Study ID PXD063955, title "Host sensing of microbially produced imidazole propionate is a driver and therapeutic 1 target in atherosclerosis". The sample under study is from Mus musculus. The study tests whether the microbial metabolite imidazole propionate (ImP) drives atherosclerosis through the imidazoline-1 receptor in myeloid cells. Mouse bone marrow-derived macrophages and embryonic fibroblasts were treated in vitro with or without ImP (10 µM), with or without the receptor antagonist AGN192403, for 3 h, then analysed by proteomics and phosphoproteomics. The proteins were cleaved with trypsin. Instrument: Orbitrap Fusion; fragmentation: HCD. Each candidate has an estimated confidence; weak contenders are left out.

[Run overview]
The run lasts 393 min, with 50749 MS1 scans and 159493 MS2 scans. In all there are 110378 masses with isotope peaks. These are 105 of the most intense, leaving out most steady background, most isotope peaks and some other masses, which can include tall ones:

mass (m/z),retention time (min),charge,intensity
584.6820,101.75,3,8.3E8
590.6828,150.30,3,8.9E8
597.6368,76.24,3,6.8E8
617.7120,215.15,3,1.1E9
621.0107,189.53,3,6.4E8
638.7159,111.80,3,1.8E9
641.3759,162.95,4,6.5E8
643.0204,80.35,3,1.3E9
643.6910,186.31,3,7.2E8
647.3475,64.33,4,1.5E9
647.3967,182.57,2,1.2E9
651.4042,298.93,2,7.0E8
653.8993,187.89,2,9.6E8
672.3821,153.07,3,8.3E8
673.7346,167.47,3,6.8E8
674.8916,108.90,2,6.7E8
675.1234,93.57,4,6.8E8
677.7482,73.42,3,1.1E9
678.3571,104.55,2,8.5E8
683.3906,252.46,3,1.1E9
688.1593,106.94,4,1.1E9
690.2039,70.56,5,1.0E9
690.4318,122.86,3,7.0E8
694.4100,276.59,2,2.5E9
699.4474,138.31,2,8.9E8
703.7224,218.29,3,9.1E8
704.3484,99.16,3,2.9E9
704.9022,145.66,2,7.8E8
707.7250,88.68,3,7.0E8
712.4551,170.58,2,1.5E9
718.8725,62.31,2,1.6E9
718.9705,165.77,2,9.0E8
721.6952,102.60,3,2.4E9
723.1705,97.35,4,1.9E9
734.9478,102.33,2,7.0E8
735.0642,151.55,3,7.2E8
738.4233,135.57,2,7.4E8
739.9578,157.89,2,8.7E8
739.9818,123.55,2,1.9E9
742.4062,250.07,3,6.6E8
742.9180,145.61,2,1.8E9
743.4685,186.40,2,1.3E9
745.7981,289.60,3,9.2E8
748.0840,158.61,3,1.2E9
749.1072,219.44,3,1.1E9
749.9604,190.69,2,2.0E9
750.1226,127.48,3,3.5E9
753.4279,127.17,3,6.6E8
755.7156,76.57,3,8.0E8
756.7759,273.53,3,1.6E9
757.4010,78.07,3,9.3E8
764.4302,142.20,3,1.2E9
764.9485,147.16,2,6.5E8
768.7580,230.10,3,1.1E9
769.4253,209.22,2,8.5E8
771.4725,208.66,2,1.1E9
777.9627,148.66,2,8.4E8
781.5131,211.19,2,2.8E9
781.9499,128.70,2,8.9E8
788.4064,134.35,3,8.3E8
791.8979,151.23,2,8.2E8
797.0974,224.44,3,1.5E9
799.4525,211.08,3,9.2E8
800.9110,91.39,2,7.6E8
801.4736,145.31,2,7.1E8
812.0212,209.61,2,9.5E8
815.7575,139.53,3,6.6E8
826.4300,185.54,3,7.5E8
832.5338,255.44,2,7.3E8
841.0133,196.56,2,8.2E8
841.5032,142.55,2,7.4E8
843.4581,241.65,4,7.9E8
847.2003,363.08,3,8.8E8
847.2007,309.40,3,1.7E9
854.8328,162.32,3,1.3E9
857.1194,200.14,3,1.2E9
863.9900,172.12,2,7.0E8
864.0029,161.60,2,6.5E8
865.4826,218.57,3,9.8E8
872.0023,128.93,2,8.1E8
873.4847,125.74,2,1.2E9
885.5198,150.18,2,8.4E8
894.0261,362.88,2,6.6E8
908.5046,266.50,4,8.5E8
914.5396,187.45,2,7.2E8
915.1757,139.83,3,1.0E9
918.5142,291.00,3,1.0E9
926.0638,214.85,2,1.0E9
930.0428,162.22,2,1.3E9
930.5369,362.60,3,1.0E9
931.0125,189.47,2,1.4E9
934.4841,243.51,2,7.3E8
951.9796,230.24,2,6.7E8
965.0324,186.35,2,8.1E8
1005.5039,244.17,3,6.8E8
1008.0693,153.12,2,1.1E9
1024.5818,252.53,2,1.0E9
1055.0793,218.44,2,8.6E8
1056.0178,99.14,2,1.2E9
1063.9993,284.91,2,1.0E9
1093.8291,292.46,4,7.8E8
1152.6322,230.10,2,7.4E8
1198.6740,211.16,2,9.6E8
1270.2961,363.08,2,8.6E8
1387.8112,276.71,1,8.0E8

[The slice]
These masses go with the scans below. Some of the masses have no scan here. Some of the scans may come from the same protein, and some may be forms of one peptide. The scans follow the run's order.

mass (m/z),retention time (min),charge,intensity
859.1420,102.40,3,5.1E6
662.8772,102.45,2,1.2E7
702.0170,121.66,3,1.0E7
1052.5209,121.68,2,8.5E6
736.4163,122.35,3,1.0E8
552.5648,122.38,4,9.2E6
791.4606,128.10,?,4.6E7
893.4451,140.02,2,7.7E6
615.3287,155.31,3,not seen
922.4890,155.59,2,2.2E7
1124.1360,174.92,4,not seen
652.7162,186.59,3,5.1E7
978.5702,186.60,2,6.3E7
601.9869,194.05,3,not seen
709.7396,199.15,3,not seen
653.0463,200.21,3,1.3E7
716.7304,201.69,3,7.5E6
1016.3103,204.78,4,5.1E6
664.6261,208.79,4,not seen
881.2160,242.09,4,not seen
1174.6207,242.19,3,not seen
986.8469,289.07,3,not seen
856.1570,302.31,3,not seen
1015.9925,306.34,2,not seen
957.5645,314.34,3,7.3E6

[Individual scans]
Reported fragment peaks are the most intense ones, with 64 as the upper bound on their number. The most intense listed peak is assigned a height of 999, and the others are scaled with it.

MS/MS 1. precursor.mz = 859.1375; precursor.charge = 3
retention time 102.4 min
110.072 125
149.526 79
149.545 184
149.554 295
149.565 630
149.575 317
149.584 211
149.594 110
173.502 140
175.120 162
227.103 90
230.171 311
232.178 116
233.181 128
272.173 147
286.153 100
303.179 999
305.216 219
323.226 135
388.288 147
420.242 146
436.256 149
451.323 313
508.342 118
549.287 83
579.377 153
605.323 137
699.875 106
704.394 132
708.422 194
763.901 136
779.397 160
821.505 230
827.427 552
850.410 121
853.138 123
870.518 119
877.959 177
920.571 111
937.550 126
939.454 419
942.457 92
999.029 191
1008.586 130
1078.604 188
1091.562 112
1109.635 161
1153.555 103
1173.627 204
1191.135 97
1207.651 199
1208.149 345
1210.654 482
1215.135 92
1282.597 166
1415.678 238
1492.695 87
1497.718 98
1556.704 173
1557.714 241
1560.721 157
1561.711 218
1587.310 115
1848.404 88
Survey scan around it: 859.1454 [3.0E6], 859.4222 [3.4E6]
Peak labels:
451.323  y1 +K[TMTpro]
579.377  y2 +Q
708.422  y3 +E
821.505  y4 +L
920.571  y5 +V
870.518  y9^2
1078.604  y13^2
420.242  b1 +[TMTpro]-D
549.287  b2 +E
763.901  b8^2
877.959  b10^2 +Q[Deamidated]V
999.029  b12^2 +LE
853.138  p-H2O^3
305.216  whole tag
Interpretation: [TMTpro]-DEASEEK[TMTpro]EQ[Deamidated]VLEQK[TMTpro] (high, 90%); [TMTpro]-DEASEEK[TMTpro]EQVLEQK[TMTpro] with an M+1 precursor (very low, 5%)
Either deamidation, or the instrument picked a heavier isotope.

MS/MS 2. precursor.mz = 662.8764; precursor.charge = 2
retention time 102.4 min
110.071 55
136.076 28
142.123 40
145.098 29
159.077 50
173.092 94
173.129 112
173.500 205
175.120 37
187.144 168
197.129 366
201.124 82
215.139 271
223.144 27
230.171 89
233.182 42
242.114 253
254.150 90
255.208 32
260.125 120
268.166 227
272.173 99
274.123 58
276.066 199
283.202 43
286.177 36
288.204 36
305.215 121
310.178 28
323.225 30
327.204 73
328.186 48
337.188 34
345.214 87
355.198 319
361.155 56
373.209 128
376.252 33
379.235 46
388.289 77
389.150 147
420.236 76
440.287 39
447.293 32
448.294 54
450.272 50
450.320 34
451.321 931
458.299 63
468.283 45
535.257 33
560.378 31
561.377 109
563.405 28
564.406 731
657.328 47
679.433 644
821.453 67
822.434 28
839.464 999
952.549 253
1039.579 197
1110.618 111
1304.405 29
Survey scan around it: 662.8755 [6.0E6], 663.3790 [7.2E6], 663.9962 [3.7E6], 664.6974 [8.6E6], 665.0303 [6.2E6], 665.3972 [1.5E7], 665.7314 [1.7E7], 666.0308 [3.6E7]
Peak labels:
451.321  y1 +K[TMTpro]
564.406  y2 +L
679.433  y3 +D
839.464  y4 +C[Carbamidomethyl]
420.236  y4^2
952.549  y5 +L
1039.579  y6 +S
1110.618  y7 +A
215.139  b2 +IT
286.177  b3 +A
373.209  b4 +S
821.453  y4-H2O
822.434  y4-NH3
197.129  b2-H2O
268.166  b3-H2O
355.198  b4-H2O
468.283  b5-H2O
187.144  a2
345.214  a4
145.098  int. TA-CO
159.077  int. AS
173.092  int. TA
173.129  int. SL-CO
201.124  int. SL
242.114  int. TAS-H2O
260.125  int. TAS
274.123  int. LC[Carbamidomethyl]
276.066  int. C[Carbamidomethyl]D
361.155  int. SLC[Carbamidomethyl]
389.150  int. LC[Carbamidomethyl]D
305.215  whole tag
Interpretation: ITASLC[Carbamidomethyl]DLK[TMTpro] (very high, 99%)

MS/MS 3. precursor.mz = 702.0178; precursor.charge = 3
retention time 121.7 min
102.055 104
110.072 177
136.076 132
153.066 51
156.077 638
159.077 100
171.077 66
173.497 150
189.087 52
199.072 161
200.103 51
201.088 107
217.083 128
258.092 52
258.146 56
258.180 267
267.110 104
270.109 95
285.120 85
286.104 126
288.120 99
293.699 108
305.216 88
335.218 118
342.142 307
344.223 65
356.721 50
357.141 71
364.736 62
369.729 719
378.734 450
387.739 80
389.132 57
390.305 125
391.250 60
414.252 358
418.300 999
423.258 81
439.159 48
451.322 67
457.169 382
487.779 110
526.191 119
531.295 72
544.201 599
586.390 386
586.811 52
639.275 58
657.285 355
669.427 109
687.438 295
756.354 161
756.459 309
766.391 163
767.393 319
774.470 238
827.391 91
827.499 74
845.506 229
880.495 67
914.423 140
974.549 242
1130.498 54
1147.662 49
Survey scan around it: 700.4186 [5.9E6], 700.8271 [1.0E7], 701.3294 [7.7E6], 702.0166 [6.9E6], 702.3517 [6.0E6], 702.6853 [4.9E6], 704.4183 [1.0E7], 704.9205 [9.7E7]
Peak labels:
156.077  y1 +H
285.120  y2 +E
342.142  y3 +G
457.169  y4 +D
544.201  y5 +S
657.285  y6 +I
756.354  y7 +V
827.391  y8 +A
914.423  y9 +S
1130.498  y11 +SE
418.300  b1 +[TMTpro]-L
586.390  b3 +PA
687.438  b4 +T
774.470  b5 +S
845.506  b6 +A
974.549  b7 +E
267.110  y2-H2O
439.159  y4-H2O
526.191  y5-H2O
639.275  y6-H2O
669.427  b4-H2O
756.459  b5-H2O
827.499  b6-H2O
390.305  a1
159.077  int. SA
171.077  int. TS-H2O
189.087  int. TS
199.072  int. ES-H2O
201.088  int. AE
217.083  int. ES
258.146  int. SAV
270.109  int. SAE-H2O
288.120  int. SAE
389.132  int. SDGE
102.055  E immonium
110.072  H immonium
305.216  whole tag
Interpretation: [TMTpro]-LPATSAESESAVISDGEH (very high, 99%)

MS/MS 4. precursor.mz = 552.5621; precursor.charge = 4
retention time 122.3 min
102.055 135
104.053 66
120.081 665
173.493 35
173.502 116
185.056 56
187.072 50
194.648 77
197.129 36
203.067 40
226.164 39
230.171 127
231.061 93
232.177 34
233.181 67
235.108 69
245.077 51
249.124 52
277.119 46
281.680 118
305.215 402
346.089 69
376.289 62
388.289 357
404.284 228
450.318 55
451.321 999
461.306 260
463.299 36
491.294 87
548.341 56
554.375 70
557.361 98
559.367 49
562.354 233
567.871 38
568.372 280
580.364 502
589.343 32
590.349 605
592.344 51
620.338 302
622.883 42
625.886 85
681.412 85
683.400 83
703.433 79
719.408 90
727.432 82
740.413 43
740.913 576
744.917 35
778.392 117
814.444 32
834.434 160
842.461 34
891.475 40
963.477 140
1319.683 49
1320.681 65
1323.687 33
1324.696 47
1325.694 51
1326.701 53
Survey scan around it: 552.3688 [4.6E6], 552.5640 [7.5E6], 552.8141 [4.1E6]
Peak labels:
451.321  y1 +K[TMTpro]
226.164  y1^2
580.364  y2 +E
727.432  y3 +F
842.461  y4 +D
404.284  b1 +[TMTpro]-V
461.306  b2 +G
590.349  b3 +E
703.433  b4 +L
568.372  b5^2 +K[TMTpro]
625.886  b6^2 +D
683.400  b7^2 +D
740.913  b8^2 +D
814.444  b9^2 +F
281.680  y2-H2O^2
559.367  b5-H2O^2
376.289  a1
562.354  a3
187.072  int. GE
203.067  int. DD-CO
231.061  int. DD
249.124  int. FE-CO
277.119  int. FE
346.089  int. DDD
548.341  int. K[TMTpro]D
778.392  int. K[TMTpro]DDD
102.055  E immonium
120.081  F immonium
305.215  whole tag
Interpretation: [TMTpro]-VGELK[TMTpro]DDDFEK[TMTpro] (high, 90%)

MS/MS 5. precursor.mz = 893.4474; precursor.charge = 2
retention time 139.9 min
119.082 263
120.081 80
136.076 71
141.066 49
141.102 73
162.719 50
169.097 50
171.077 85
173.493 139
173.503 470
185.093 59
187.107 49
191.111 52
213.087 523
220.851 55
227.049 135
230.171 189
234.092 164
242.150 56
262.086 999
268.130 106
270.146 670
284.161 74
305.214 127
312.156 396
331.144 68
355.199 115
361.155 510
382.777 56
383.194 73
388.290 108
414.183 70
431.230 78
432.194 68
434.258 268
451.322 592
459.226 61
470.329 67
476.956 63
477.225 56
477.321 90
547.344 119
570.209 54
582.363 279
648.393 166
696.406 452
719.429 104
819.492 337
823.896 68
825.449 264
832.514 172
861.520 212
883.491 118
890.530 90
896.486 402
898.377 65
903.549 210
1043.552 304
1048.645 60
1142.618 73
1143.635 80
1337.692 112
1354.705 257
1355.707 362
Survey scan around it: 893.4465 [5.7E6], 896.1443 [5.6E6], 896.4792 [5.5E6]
Peak labels:
451.322  y1 +K[TMTpro]
582.363  y2 +M
696.406  y3 +N
825.449  y4 +E
896.486  y5 +A
1043.552  y6 +F
1142.618  y7 +V
1354.705  y9 +PD
262.086  b2 +TC[Carbamidomethyl]
361.155  b3 +V
432.194  b4 +A
414.183  b4-H2O
234.092  a2
312.156  int. PDV
331.144  int. C[Carbamidomethyl]VA
383.194  int. VAPD
459.226  int. PDVF
120.081  F immonium
305.214  whole tag
1355.707  y9 13C
Interpretation: TC[Carbamidomethyl]VAPDVFAENMK[TMTpro] (very high, 99%)

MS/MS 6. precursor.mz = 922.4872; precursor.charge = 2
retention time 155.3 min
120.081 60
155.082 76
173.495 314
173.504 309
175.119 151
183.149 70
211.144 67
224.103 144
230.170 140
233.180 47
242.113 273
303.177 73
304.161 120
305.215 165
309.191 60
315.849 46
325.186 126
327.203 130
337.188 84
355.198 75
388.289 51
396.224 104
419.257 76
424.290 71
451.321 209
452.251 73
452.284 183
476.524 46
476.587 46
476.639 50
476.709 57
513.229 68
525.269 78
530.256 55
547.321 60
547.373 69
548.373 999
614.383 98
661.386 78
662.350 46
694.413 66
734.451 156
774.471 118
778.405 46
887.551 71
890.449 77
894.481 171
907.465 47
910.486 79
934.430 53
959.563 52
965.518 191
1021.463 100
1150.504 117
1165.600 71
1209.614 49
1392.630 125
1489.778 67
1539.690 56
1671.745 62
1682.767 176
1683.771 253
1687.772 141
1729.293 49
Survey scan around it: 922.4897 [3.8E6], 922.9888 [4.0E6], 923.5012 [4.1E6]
Peak labels:
451.321  y1 +K[TMTpro]
548.373  y2 +P
734.451  y3 +W
894.481  y4 +C[Carbamidomethyl]
965.518  y5 +A
1165.600  y7 +AE
1489.778  y10 +PLN
155.082  b2 +PG
242.113  b3 +S
355.198  b4 +L
452.251  b5 +P
224.103  b3-H2O
337.188  b4-H2O
547.321  b6-H2O
662.350  b7-NH3
327.203  a4
325.186  int. PLN
396.224  int. PLNA
525.269  int. PLNAE
305.215  whole tag
Interpretation: PGSLPLNAEAC[Carbamidomethyl]WPK[TMTpro] (very high, 99%)

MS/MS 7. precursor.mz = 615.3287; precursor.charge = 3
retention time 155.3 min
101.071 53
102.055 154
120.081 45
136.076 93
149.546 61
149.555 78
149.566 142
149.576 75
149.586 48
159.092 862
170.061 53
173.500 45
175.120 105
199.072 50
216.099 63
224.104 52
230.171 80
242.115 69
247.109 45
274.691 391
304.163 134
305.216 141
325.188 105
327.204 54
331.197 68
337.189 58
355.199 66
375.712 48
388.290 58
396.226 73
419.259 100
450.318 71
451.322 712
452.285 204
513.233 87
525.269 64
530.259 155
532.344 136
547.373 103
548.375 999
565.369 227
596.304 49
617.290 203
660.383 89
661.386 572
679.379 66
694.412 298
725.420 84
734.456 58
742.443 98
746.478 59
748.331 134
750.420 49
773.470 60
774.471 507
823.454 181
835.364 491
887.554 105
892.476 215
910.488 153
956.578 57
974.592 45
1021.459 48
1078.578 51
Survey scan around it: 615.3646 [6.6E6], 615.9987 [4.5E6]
Same neutral mass as scan 6, in a different charge state and at about the same time. The peaks in common include scan 6's b3, b4, y1, y2 and y3.
Peak labels:
451.322  y1 +K[TMTpro]
548.375  y2 +P
274.691  y2^2
734.456  y3 +W
242.115  b3 +PGS
355.199  b4 +L
679.379  b7 +PLN
750.420  b8 +A
224.104  b3-H2O
337.189  b4-H2O
327.204  a4
325.188  int. PLN
396.226  int. PLNA
525.269  int. PLNAE
596.304  int. PLNAEA
102.055  E immonium
159.092  W immonium
305.216  whole tag
Interpretation: PGSLPLNAEAC[Carbamidomethyl]WPK[TMTpro] (very high, 99%)

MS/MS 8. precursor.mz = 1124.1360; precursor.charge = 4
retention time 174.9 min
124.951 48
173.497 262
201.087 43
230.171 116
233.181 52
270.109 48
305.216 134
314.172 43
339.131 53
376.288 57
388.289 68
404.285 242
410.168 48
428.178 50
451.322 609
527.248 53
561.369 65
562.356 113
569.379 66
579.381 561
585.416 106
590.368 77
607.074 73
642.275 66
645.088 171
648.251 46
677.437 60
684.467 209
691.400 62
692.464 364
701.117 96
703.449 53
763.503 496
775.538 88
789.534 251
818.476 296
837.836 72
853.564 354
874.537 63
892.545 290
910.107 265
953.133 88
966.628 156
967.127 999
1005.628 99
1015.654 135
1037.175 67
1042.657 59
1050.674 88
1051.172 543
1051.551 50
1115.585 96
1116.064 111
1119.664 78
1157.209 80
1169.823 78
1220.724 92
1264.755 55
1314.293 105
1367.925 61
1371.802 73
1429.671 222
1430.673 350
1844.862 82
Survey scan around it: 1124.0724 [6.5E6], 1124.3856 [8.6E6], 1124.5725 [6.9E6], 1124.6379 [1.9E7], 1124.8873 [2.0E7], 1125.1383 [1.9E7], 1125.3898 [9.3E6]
Peak labels:
451.322  y1 +K[TMTpro]
579.381  y2 +Q
692.464  y3 +L
763.503  y4 +A
892.545  y5 +E
1005.628  y6 +L
1119.664  y7 +N
1220.724  y8 +T
1169.823  b2 +[TMTpro]-K[TMTpro]K[TMTpro]
585.416  b2^2
1367.925  b4 +PT
684.467  b4^2
789.534  b6^2 +PI
853.564  b7^2 +Q
569.379  b7^3
910.107  b8^2 +L
607.074  b8^3
967.127  b9^2 +N
645.088  b9^3
1015.654  b10^2 +P
677.437  b10^3
1051.172  b11^2 +A
701.117  b11^3
1157.209  b13^2 +PD
1264.755  b16^2 +GSA
1314.293  b17^2 +V
561.369  y2-H2O
562.356  y2-NH3
874.537  y5-H2O
1042.657  b11-NH3^2
201.087  int. AE
270.109  int. PDG
314.172  int. LEA
428.178  int. PDGSA
527.248  int. PDGSAV
305.216  whole tag
Interpretation: [TMTpro]-K[TMTpro]K[TMTpro]PTPIQLNPAPDGSAVNGTSSAETNLEALQK[TMTpro] (very high, 99%)

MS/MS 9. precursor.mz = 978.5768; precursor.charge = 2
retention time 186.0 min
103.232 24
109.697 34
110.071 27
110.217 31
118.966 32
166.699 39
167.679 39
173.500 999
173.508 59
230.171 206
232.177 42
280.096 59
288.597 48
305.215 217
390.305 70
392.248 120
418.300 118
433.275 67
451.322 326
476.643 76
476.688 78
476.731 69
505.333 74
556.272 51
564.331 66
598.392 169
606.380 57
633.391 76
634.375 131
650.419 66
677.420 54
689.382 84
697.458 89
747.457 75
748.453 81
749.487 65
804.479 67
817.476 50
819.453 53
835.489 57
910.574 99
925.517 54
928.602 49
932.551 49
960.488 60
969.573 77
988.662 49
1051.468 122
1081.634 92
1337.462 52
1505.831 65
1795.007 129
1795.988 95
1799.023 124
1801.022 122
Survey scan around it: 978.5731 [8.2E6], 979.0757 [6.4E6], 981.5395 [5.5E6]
Peak labels:
451.322  y1 +K[TMTpro]
598.392  y2 +F
697.458  y3 +V
910.574  y6 +GGV
1081.634  y8 +GN
418.300  b1 +[TMTpro]-I
505.333  b2 +S
634.375  b3 +E
747.457  b4 +L
804.479  b5 +G
932.551  b7 +AG
1505.831  b13
390.305  a1
606.380  a3
969.573  p-H2O^2
305.215  whole tag
Interpretation: [TMTpro]-ISELGAGNGGVVFK[TMTpro] (very high, 99%)
Likely also present: [TMTpro]-SATLASIDAELQK[TMTpro]/2 at m/z 978.07, with b3 564.331, b4 677.420, b5 748.453, b6 835.489

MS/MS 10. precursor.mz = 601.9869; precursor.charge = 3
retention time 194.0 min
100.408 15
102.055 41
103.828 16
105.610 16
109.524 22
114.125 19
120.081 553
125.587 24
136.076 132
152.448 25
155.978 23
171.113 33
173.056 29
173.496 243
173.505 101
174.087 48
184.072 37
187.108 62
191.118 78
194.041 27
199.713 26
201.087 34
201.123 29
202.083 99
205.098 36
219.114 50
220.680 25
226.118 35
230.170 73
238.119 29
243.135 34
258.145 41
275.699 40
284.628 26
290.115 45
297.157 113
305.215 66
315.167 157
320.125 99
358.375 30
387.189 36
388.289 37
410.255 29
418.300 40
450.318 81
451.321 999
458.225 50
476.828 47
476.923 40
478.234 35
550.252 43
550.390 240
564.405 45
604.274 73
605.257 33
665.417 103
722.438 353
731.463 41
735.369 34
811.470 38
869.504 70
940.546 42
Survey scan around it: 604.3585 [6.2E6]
Peak labels:
451.321  y1 +K[TMTpro]
550.390  y2 +V
275.699  y2^2
665.417  y3 +D
722.438  y4 +G
869.504  y5 +F
940.546  y6 +A
202.083  b2 +NS
315.167  b3 +I
478.234  b4 +Y
735.369  b7 +SGL
184.072  b2-H2O
297.157  b3-H2O
604.274  b6-H2O
605.257  b6-NH3
174.087  a2
171.113  int. GL
173.056  int. GD
191.118  int. AF-CO
201.087  int. EA
201.123  int. SI
205.098  int. FG
219.114  int. AF
243.135  int. LE
258.145  int. SGL
320.125  int. FGD
387.189  int. SGLE
102.055  E immonium
120.081  F immonium
136.076  Y immonium
305.215  whole tag
Interpretation: NSIYSGLEAFGDVK[TMTpro] (very high, 99%)

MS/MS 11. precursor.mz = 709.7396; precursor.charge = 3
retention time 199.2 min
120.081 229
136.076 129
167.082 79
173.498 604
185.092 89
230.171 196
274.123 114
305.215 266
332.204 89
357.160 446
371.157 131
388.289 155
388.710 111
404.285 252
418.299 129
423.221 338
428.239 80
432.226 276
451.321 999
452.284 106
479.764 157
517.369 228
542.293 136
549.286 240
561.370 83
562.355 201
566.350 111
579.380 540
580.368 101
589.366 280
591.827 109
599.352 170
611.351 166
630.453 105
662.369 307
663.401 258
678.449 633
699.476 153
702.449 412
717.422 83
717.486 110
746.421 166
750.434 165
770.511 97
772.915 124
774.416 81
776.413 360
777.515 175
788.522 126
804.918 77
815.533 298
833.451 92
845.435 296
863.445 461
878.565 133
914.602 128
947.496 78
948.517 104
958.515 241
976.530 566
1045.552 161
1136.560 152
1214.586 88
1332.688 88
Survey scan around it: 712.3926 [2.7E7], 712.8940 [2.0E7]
Peak labels:
451.321  y1 +K[TMTpro]
579.380  y2 +Q
678.449  y3 +V
777.515  y4 +V
878.565  y5 +T
549.286  b2 +[TMTpro]-ED
662.369  b3 +I
776.413  b4 +N
863.445  b5 +S
976.530  b6 +L
1136.560  b7 +C[Carbamidomethyl]
561.370  y2-H2O
562.355  y2-NH3
845.435  b5-H2O
958.515  b6-H2O
1332.688  b9-H2O
305.215  whole tag
Interpretation: [TMTpro]-EDINSLC[Carbamidomethyl]LTVVQK[TMTpro] (very high, 99%)

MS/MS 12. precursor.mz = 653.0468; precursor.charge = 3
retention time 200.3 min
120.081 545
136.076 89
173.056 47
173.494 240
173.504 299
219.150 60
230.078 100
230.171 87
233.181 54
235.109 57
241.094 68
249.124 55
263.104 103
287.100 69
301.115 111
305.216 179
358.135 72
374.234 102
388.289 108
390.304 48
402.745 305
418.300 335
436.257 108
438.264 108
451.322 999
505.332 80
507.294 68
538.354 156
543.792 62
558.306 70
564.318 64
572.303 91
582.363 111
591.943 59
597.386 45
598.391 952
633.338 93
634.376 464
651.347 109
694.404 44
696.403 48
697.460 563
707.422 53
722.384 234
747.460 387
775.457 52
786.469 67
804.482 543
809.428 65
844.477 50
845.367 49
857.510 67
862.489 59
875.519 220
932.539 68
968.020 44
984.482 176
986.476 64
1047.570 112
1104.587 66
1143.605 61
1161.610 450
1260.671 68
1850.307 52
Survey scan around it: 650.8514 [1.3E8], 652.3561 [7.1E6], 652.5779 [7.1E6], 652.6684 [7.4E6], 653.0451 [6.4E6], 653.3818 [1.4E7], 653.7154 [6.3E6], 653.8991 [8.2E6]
Against scan 9, this peptide measures about 0.98 Da heavier. The peaks in common include scan 9's b2, b3, b4, b5, b7, y1, y2 and y3.
Peak labels:
451.322  y1 +K[TMTpro]
598.391  y2 +F
697.460  y3 +V
418.300  b1 +[TMTpro]-I
505.332  b2 +S
634.376  b3 +E
747.460  b4 +L
804.482  b5 +G
875.519  b6 +A
932.539  b7 +G
1047.570  b8 +N[Deamidated]
1104.587  b9 +G
1161.610  b10 +G
1260.671  b11 +V
786.469  b5-H2O
857.510  b6-H2O
1143.605  b10-H2O
390.304  a1
173.056  int. GN[Deamidated]
230.078  int. GN[Deamidated]G
287.100  int. GN[Deamidated]GG
301.115  int. GAGN[Deamidated]
120.081  F immonium
305.216  whole tag
Interpretation: [TMTpro]-ISELGAGN[Deamidated]GGVVFK[TMTpro] (very high, 99%)

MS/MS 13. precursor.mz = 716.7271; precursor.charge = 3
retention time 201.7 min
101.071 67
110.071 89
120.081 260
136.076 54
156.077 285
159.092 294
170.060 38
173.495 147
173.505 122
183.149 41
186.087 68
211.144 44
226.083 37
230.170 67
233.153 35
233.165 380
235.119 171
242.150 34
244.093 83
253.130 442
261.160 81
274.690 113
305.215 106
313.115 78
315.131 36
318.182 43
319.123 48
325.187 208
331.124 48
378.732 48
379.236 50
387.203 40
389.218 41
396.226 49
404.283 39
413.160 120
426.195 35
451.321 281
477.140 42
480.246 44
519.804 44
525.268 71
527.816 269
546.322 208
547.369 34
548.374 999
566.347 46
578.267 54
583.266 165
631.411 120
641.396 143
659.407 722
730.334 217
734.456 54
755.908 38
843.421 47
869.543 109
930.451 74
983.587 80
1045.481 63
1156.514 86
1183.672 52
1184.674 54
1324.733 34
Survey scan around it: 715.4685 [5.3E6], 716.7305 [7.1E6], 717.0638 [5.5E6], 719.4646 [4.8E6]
Against scan 7, this peptide measures about 304.20 Da heavier. Recurring here: that scan's y1, y2, y2^2 and y3. Moved by the same mass: scan 7's b3 to 546.322, b4 to 659.407, b7 to 983.587.
Peak labels:
451.321  y1 +K[TMTpro]
548.374  y2 +P
274.690  y2^2
734.456  y3 +W
546.322  b3 +[TMTpro]-PGS
659.407  b4 +L
869.543  b6 +PL
983.587  b7 +N
1183.672  b9 +AE
641.396  b4-H2O
631.411  a4
315.131  int. NAE
325.187  int. PLN
396.226  int. PLNA
525.268  int. PLNAE
159.092  W immonium
305.215  whole tag
1184.674  b9 13C
Interpretation: [TMTpro]-PGSLPLNAEAC[Carbamidomethyl]WPK[TMTpro] (very high, 99%)

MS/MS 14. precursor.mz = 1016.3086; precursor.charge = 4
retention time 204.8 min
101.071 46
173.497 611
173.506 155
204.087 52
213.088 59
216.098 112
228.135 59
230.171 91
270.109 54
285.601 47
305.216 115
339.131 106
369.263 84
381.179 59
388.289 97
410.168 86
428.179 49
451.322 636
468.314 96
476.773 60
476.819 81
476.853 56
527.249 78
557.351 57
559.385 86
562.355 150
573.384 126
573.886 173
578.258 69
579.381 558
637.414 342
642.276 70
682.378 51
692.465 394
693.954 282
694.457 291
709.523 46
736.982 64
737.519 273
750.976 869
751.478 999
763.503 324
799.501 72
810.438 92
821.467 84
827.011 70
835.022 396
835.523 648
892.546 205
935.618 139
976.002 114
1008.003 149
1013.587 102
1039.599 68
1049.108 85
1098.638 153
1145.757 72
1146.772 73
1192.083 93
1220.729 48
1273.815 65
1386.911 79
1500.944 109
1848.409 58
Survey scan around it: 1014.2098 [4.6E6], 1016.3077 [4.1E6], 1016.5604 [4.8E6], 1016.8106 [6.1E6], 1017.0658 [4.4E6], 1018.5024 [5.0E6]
Peak labels: none
Interpretation: unidentified

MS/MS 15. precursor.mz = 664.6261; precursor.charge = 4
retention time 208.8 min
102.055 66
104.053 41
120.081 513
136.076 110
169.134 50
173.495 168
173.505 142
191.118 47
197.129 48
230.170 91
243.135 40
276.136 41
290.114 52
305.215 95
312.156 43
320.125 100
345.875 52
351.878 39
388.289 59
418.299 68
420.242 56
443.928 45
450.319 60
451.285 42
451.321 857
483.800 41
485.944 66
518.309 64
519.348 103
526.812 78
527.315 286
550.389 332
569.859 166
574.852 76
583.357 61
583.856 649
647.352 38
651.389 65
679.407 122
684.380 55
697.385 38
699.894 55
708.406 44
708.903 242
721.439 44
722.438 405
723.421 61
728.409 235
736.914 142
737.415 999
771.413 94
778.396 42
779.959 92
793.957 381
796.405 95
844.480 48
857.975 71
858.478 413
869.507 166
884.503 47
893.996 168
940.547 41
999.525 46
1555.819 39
Compared with scan 10, this peptide measures about 851.54 Da heavier. The peaks in common include that scan's y1, y2, y4, y5 and y6.
Peak labels:
451.321  y1 +K[TMTpro]
550.389  y2 +V
722.438  y4 +GD
869.507  y5 +F
940.547  y6 +A
420.242  b1 +[TMTpro]-D
483.800  b3^2 +K[TMTpro]N
527.315  b4^2 +S
583.856  b5^2 +I
708.903  b7^2 +YS
737.415  b8^2 +G
793.957  b9^2 +L
858.478  b10^2 +E
893.996  b11^2 +A
518.309  b4-H2O^2
574.852  b5-H2O^2
699.894  b7-H2O^2
728.409  b8-H2O^2
243.135  int. LE
276.136  int. AFG
320.125  int. FGD
102.055  E immonium
120.081  F immonium
136.076  Y immonium
305.215  whole tag
Interpretation: [TMTpro]-DK[TMTpro]NSIYSGLEAFGDVK[TMTpro] (very high, 99%)

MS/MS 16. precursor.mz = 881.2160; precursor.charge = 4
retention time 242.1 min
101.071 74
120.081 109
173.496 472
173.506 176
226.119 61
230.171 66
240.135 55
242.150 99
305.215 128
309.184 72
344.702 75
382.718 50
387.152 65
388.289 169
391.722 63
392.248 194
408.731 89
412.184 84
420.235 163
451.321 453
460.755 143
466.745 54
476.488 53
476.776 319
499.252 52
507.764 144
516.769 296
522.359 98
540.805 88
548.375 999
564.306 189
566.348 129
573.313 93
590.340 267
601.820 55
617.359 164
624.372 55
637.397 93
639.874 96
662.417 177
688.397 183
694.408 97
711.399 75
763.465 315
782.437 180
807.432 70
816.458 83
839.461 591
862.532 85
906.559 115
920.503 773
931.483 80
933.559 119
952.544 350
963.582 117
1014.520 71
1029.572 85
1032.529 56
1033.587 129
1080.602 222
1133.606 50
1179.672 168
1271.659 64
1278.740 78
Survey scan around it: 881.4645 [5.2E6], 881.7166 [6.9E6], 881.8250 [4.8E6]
Peak labels:
451.321  y1 +K[TMTpro]
566.348  y2 +D
694.408  y3 +Q
920.503  y5 +PE
460.755  y5^2
1033.587  y6 +L
392.248  b1 +[TMTpro]-S
617.359  b3 +PQ
688.397  b4 +A
816.458  b5 +Q
931.483  b6 +D
1032.529  b7 +T
1014.520  b7-H2O
1271.659  b10-H2O
242.150  int. LAG
101.071  Q immonium
305.215  whole tag
Interpretation: [TMTpro]-SPQAQDTLGSLAGGQTGC[Carbamidomethyl]TIQLLPEQDK[TMTpro] (high, 90%)

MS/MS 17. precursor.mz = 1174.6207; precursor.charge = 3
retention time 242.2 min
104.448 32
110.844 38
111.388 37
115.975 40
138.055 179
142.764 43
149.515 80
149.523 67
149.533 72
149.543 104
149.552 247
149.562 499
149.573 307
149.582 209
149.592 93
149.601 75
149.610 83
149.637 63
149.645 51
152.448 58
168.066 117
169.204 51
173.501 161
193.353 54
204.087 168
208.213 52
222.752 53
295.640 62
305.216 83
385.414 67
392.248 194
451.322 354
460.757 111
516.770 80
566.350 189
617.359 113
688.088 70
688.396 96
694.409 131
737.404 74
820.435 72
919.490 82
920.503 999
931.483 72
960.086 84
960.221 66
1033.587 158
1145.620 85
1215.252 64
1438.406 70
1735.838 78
Same neutral mass as scan 16, at another charge and at about the same time. Recurring here: scan 16's b4, b6, y1, y2, y3, y5, y5^2 and y6.
Peak labels:
451.322  y1 +K[TMTpro]
566.350  y2 +D
694.409  y3 +Q
920.503  y5 +PE
460.757  y5^2
1033.587  y6 +L
392.248  b1 +[TMTpro]-S
617.359  b3 +PQ
688.396  b4 +A
931.483  b6 +QD
1145.620  b8 +TL
305.216  whole tag
Interpretation: [TMTpro]-SPQAQDTLGSLAGGQTGC[Carbamidomethyl]TIQLLPEQDK[TMTpro] (high, 90%)

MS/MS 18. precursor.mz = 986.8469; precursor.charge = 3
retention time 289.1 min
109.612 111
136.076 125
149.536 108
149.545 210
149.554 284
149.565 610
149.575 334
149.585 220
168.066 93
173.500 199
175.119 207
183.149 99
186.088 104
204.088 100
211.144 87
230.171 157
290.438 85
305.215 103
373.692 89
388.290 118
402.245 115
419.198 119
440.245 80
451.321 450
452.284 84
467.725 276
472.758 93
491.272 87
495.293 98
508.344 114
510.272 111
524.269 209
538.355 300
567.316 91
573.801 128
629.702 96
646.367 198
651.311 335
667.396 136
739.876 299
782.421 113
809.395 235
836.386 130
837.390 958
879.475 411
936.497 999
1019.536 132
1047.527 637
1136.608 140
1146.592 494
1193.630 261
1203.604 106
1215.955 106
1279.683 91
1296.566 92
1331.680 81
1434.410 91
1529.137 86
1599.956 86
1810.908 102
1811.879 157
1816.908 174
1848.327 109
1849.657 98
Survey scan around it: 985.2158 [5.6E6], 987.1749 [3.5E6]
Peak labels:
451.321  y1 +K[TMTpro]
538.355  y2 +S
667.396  y3 +E
782.421  y4 +D
879.475  y5 +P
440.245  y5^2
936.497  y6 +G
1136.608  y8 +SL
1193.630  y9 +G
491.272  b2 +[TMTpro]-GE
651.311  b3 +C[Carbamidomethyl]
837.390  b4 +W
1047.527  b6 +PI
1146.592  b7 +V
1203.604  b8 +G
1331.680  b9 +Q
809.395  a4
1019.536  a6
183.149  int. PI-CO
186.088  int. GQ
211.144  int. PI
495.293  int. PIVGQ
305.215  whole tag
Interpretation: [TMTpro]-GEC[Carbamidomethyl]WPIVGQFSSIGSLGPDESK[TMTpro] (very high, 99%)

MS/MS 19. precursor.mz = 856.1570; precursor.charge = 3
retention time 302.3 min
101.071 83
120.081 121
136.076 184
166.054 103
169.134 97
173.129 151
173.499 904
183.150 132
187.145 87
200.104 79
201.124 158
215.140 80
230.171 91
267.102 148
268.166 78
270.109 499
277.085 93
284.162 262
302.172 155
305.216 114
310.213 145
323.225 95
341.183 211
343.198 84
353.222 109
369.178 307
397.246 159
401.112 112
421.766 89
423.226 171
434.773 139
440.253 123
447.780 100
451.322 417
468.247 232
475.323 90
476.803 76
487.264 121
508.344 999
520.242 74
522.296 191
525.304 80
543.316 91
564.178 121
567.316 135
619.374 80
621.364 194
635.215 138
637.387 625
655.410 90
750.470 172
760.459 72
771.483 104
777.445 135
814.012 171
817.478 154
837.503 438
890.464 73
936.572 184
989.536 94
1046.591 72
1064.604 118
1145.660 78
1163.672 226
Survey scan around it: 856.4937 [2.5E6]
Peak labels:
451.322  y1 +K[TMTpro]
508.344  y2 +G
637.387  y3 +E
750.470  y4 +L
837.503  y5 +S
936.572  y6 +V
201.124  b2 +SL
302.172  b3 +T
543.316  b5 +IQ
1064.604  b10
1163.672  b11 +V
619.374  y3-H2O
284.162  b3-H2O
397.246  b4-H2O
525.304  b5-H2O
1046.591  b10-H2O
1145.660  b11-H2O
173.129  a2
270.109  int. PGD
310.213  int. PIV
343.198  int. TIQ
353.222  int. VVPG
369.178  int. VPGD
423.226  int. PDPI
440.253  int. TIQP
468.247  int. PGDVV
522.296  int. PDPIV
567.316  int. PGDVVV
621.364  int. PDPIVV
101.071  Q immonium
305.216  whole tag
Interpretation: SLTIQPDPIVVPGDVVVSLEGK[TMTpro] (very high, 99%)

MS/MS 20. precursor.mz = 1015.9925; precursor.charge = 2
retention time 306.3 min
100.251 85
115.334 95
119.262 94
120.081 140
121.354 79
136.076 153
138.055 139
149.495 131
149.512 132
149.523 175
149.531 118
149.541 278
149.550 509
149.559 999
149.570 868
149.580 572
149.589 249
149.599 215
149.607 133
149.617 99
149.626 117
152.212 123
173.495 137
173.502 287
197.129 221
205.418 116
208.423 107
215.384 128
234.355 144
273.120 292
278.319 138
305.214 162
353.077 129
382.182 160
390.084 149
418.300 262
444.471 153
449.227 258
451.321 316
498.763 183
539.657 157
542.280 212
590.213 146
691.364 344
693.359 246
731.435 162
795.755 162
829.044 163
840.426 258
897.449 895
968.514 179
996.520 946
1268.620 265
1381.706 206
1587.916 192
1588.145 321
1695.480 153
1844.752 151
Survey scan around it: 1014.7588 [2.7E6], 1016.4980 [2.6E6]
Peak labels:
418.300  b1 +[TMTpro]-L
693.359  b3 +C[Carbamidomethyl]D
840.426  b4 +F
897.449  b5 +G
996.520  b6 +V
1268.620  b9 +SGQ
1381.706  b10 +L
273.120  int. SGQ
120.081  F immonium
305.214  whole tag
Interpretation: [TMTpro]-LC[Carbamidomethyl]DFGVSGQLIDSMAN (moderate, 80%)

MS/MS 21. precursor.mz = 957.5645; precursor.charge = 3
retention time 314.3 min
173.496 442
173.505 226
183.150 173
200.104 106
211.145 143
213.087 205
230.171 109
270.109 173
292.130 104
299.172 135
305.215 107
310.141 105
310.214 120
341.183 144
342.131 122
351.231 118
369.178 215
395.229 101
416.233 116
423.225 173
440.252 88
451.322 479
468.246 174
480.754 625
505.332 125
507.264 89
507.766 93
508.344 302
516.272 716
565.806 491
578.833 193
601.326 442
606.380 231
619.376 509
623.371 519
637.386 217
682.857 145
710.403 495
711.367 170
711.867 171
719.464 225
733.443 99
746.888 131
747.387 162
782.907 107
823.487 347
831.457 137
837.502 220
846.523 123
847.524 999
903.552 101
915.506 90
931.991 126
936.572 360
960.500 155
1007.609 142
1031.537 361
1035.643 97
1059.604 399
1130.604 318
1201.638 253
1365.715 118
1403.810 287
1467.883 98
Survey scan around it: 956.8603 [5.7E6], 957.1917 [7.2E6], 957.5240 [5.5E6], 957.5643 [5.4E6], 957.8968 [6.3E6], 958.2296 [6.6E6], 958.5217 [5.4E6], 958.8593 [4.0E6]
Against scan 19, the neutral mass is about 304.22 Da heavier. Recurring here: scan 19's y1, y2, y3, y5 and y6. Shifted by that mass: that scan's b3 to 606.380, b5 to 847.524, b11 to 1467.883.
Peak labels:
451.322  y1 +K[TMTpro]
508.344  y2 +G
637.386  y3 +E
837.502  y5 +SL
936.572  y6 +V
1035.643  y7 +V
1403.810  y11
505.332  b2 +[TMTpro]-SL
606.380  b3 +T
719.464  b4 +I
847.524  b5 +Q
1059.604  b7 +PD
1467.883  b11
619.376  y3-H2O
733.443  y4-NH3
270.109  int. PGD
310.141  int. PDP
310.214  int. PIV
369.178  int. VPGD
423.225  int. PDPI
440.252  int. TIQP
468.246  int. PGDVV
305.215  whole tag
Interpretation: [TMTpro]-SLTIQPDPIVVPGDVVVSLEGK[TMTpro] (very high, 99%)
Likely also present: [TMTpro]-SINPDEAVAYGAAVQAAILSGDK[TMTpro]/3 at m/z 956.86, with y3 623.371, y4 710.403, y5 823.487, b5 831.457, b6 960.500, y7 1007.609, b7 1031.537, b8 1130.604, b9 1201.638

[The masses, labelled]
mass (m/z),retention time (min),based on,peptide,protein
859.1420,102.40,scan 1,[TMTpro]-DEASEEK[TMTpro]EQ[Deamidated]VLEQK[TMTpro],Map1a
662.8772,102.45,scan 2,ITASLC[Carbamidomethyl]DLK[TMTpro],Hmgcs1
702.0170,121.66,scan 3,[TMTpro]-LPATSAESESAVISDGEH,Hmgcs1 (or a close relative)
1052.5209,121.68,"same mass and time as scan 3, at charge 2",[TMTpro]-LPATSAESESAVISDGEH,Hmgcs1 (or a close relative)
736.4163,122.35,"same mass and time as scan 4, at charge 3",[TMTpro]-VGELK[TMTpro]DDDFEK[TMTpro],Map2k1
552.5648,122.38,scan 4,[TMTpro]-VGELK[TMTpro]DDDFEK[TMTpro],Map2k1
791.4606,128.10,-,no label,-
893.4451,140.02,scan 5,TC[Carbamidomethyl]VAPDVFAENMK[TMTpro],Hmgcs1
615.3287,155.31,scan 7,PGSLPLNAEAC[Carbamidomethyl]WPK[TMTpro],Hmgcs1
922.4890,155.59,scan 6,PGSLPLNAEAC[Carbamidomethyl]WPK[TMTpro],Hmgcs1
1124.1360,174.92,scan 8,[TMTpro]-K[TMTpro]K[TMTpro]PTPIQLNPAPDGSAVNGTSSAETNLEALQK[TMTpro],Map2k1
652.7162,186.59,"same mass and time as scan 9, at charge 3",[TMTpro]-ISELGAGNGGVVFK[TMTpro],Map2k1
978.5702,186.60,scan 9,[TMTpro]-ISELGAGNGGVVFK[TMTpro],Map2k1
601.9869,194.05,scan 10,NSIYSGLEAFGDVK[TMTpro],Hmgcs1
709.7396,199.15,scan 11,[TMTpro]-EDINSLC[Carbamidomethyl]LTVVQK[TMTpro],Hmgcs1
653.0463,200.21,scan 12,[TMTpro]-ISELGAGN[Deamidated]GGVVFK[TMTpro],Map2k1
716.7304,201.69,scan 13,[TMTpro]-PGSLPLNAEAC[Carbamidomethyl]WPK[TMTpro],Hmgcs1
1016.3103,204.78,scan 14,no label,-
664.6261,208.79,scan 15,[TMTpro]-DK[TMTpro]NSIYSGLEAFGDVK[TMTpro],Hmgcs1
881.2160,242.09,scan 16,[TMTpro]-SPQAQDTLGSLAGGQTGC[Carbamidomethyl]TIQLLPEQDK[TMTpro],Map1a
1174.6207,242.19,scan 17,[TMTpro]-SPQAQDTLGSLAGGQTGC[Carbamidomethyl]TIQLLPEQDK[TMTpro],Map1a
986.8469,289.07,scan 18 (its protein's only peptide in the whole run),[TMTpro]-GEC[Carbamidomethyl]WPIVGQFSSIGSLGPDESK[TMTpro],Tdp1 (rests on one peptide)
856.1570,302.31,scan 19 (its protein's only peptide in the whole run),SLTIQPDPIVVPGDVVVSLEGK[TMTpro],Gm2a (rests on one peptide)
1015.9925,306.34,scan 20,[TMTpro]-LC[Carbamidomethyl]DFGVSGQLIDSMAN (uncertain),"Map2k1 (or a close relative), if the peptide is right"
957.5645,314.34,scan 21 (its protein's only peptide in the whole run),[TMTpro]-SLTIQPDPIVVPGDVVVSLEGK[TMTpro],Gm2a (rests on one peptide)

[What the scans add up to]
- Scans 1, 16 and 17: 2 peptides of Microtubule-associated protein 1A (Map1a, Q9QYR6). These scans cover residues 1062-1089 and 1513-1526 of its 2776 residues.
- Scans 2, 3, 5, 6, 7, 10, 11, 13 and 15: 7 peptides of Hydroxymethylglutaryl-CoA synthase, cytoplasmic (Hmgcs1, Q8JZK9). These scans cover residues 2-15, 63-75, 290-305, 401-409, 416-428 and 503-520 of its 520 residues. 1 of the peptides could also come from a close relative.
- Scans 4, 8, 9 and 12: 3 peptides of Dual specificity mitogen-activated protein kinase kinase 1 (Map2k1, P31938). These scans cover residues 4-35 and 60-84 of its 393 residues. Scan 20 may belong here too.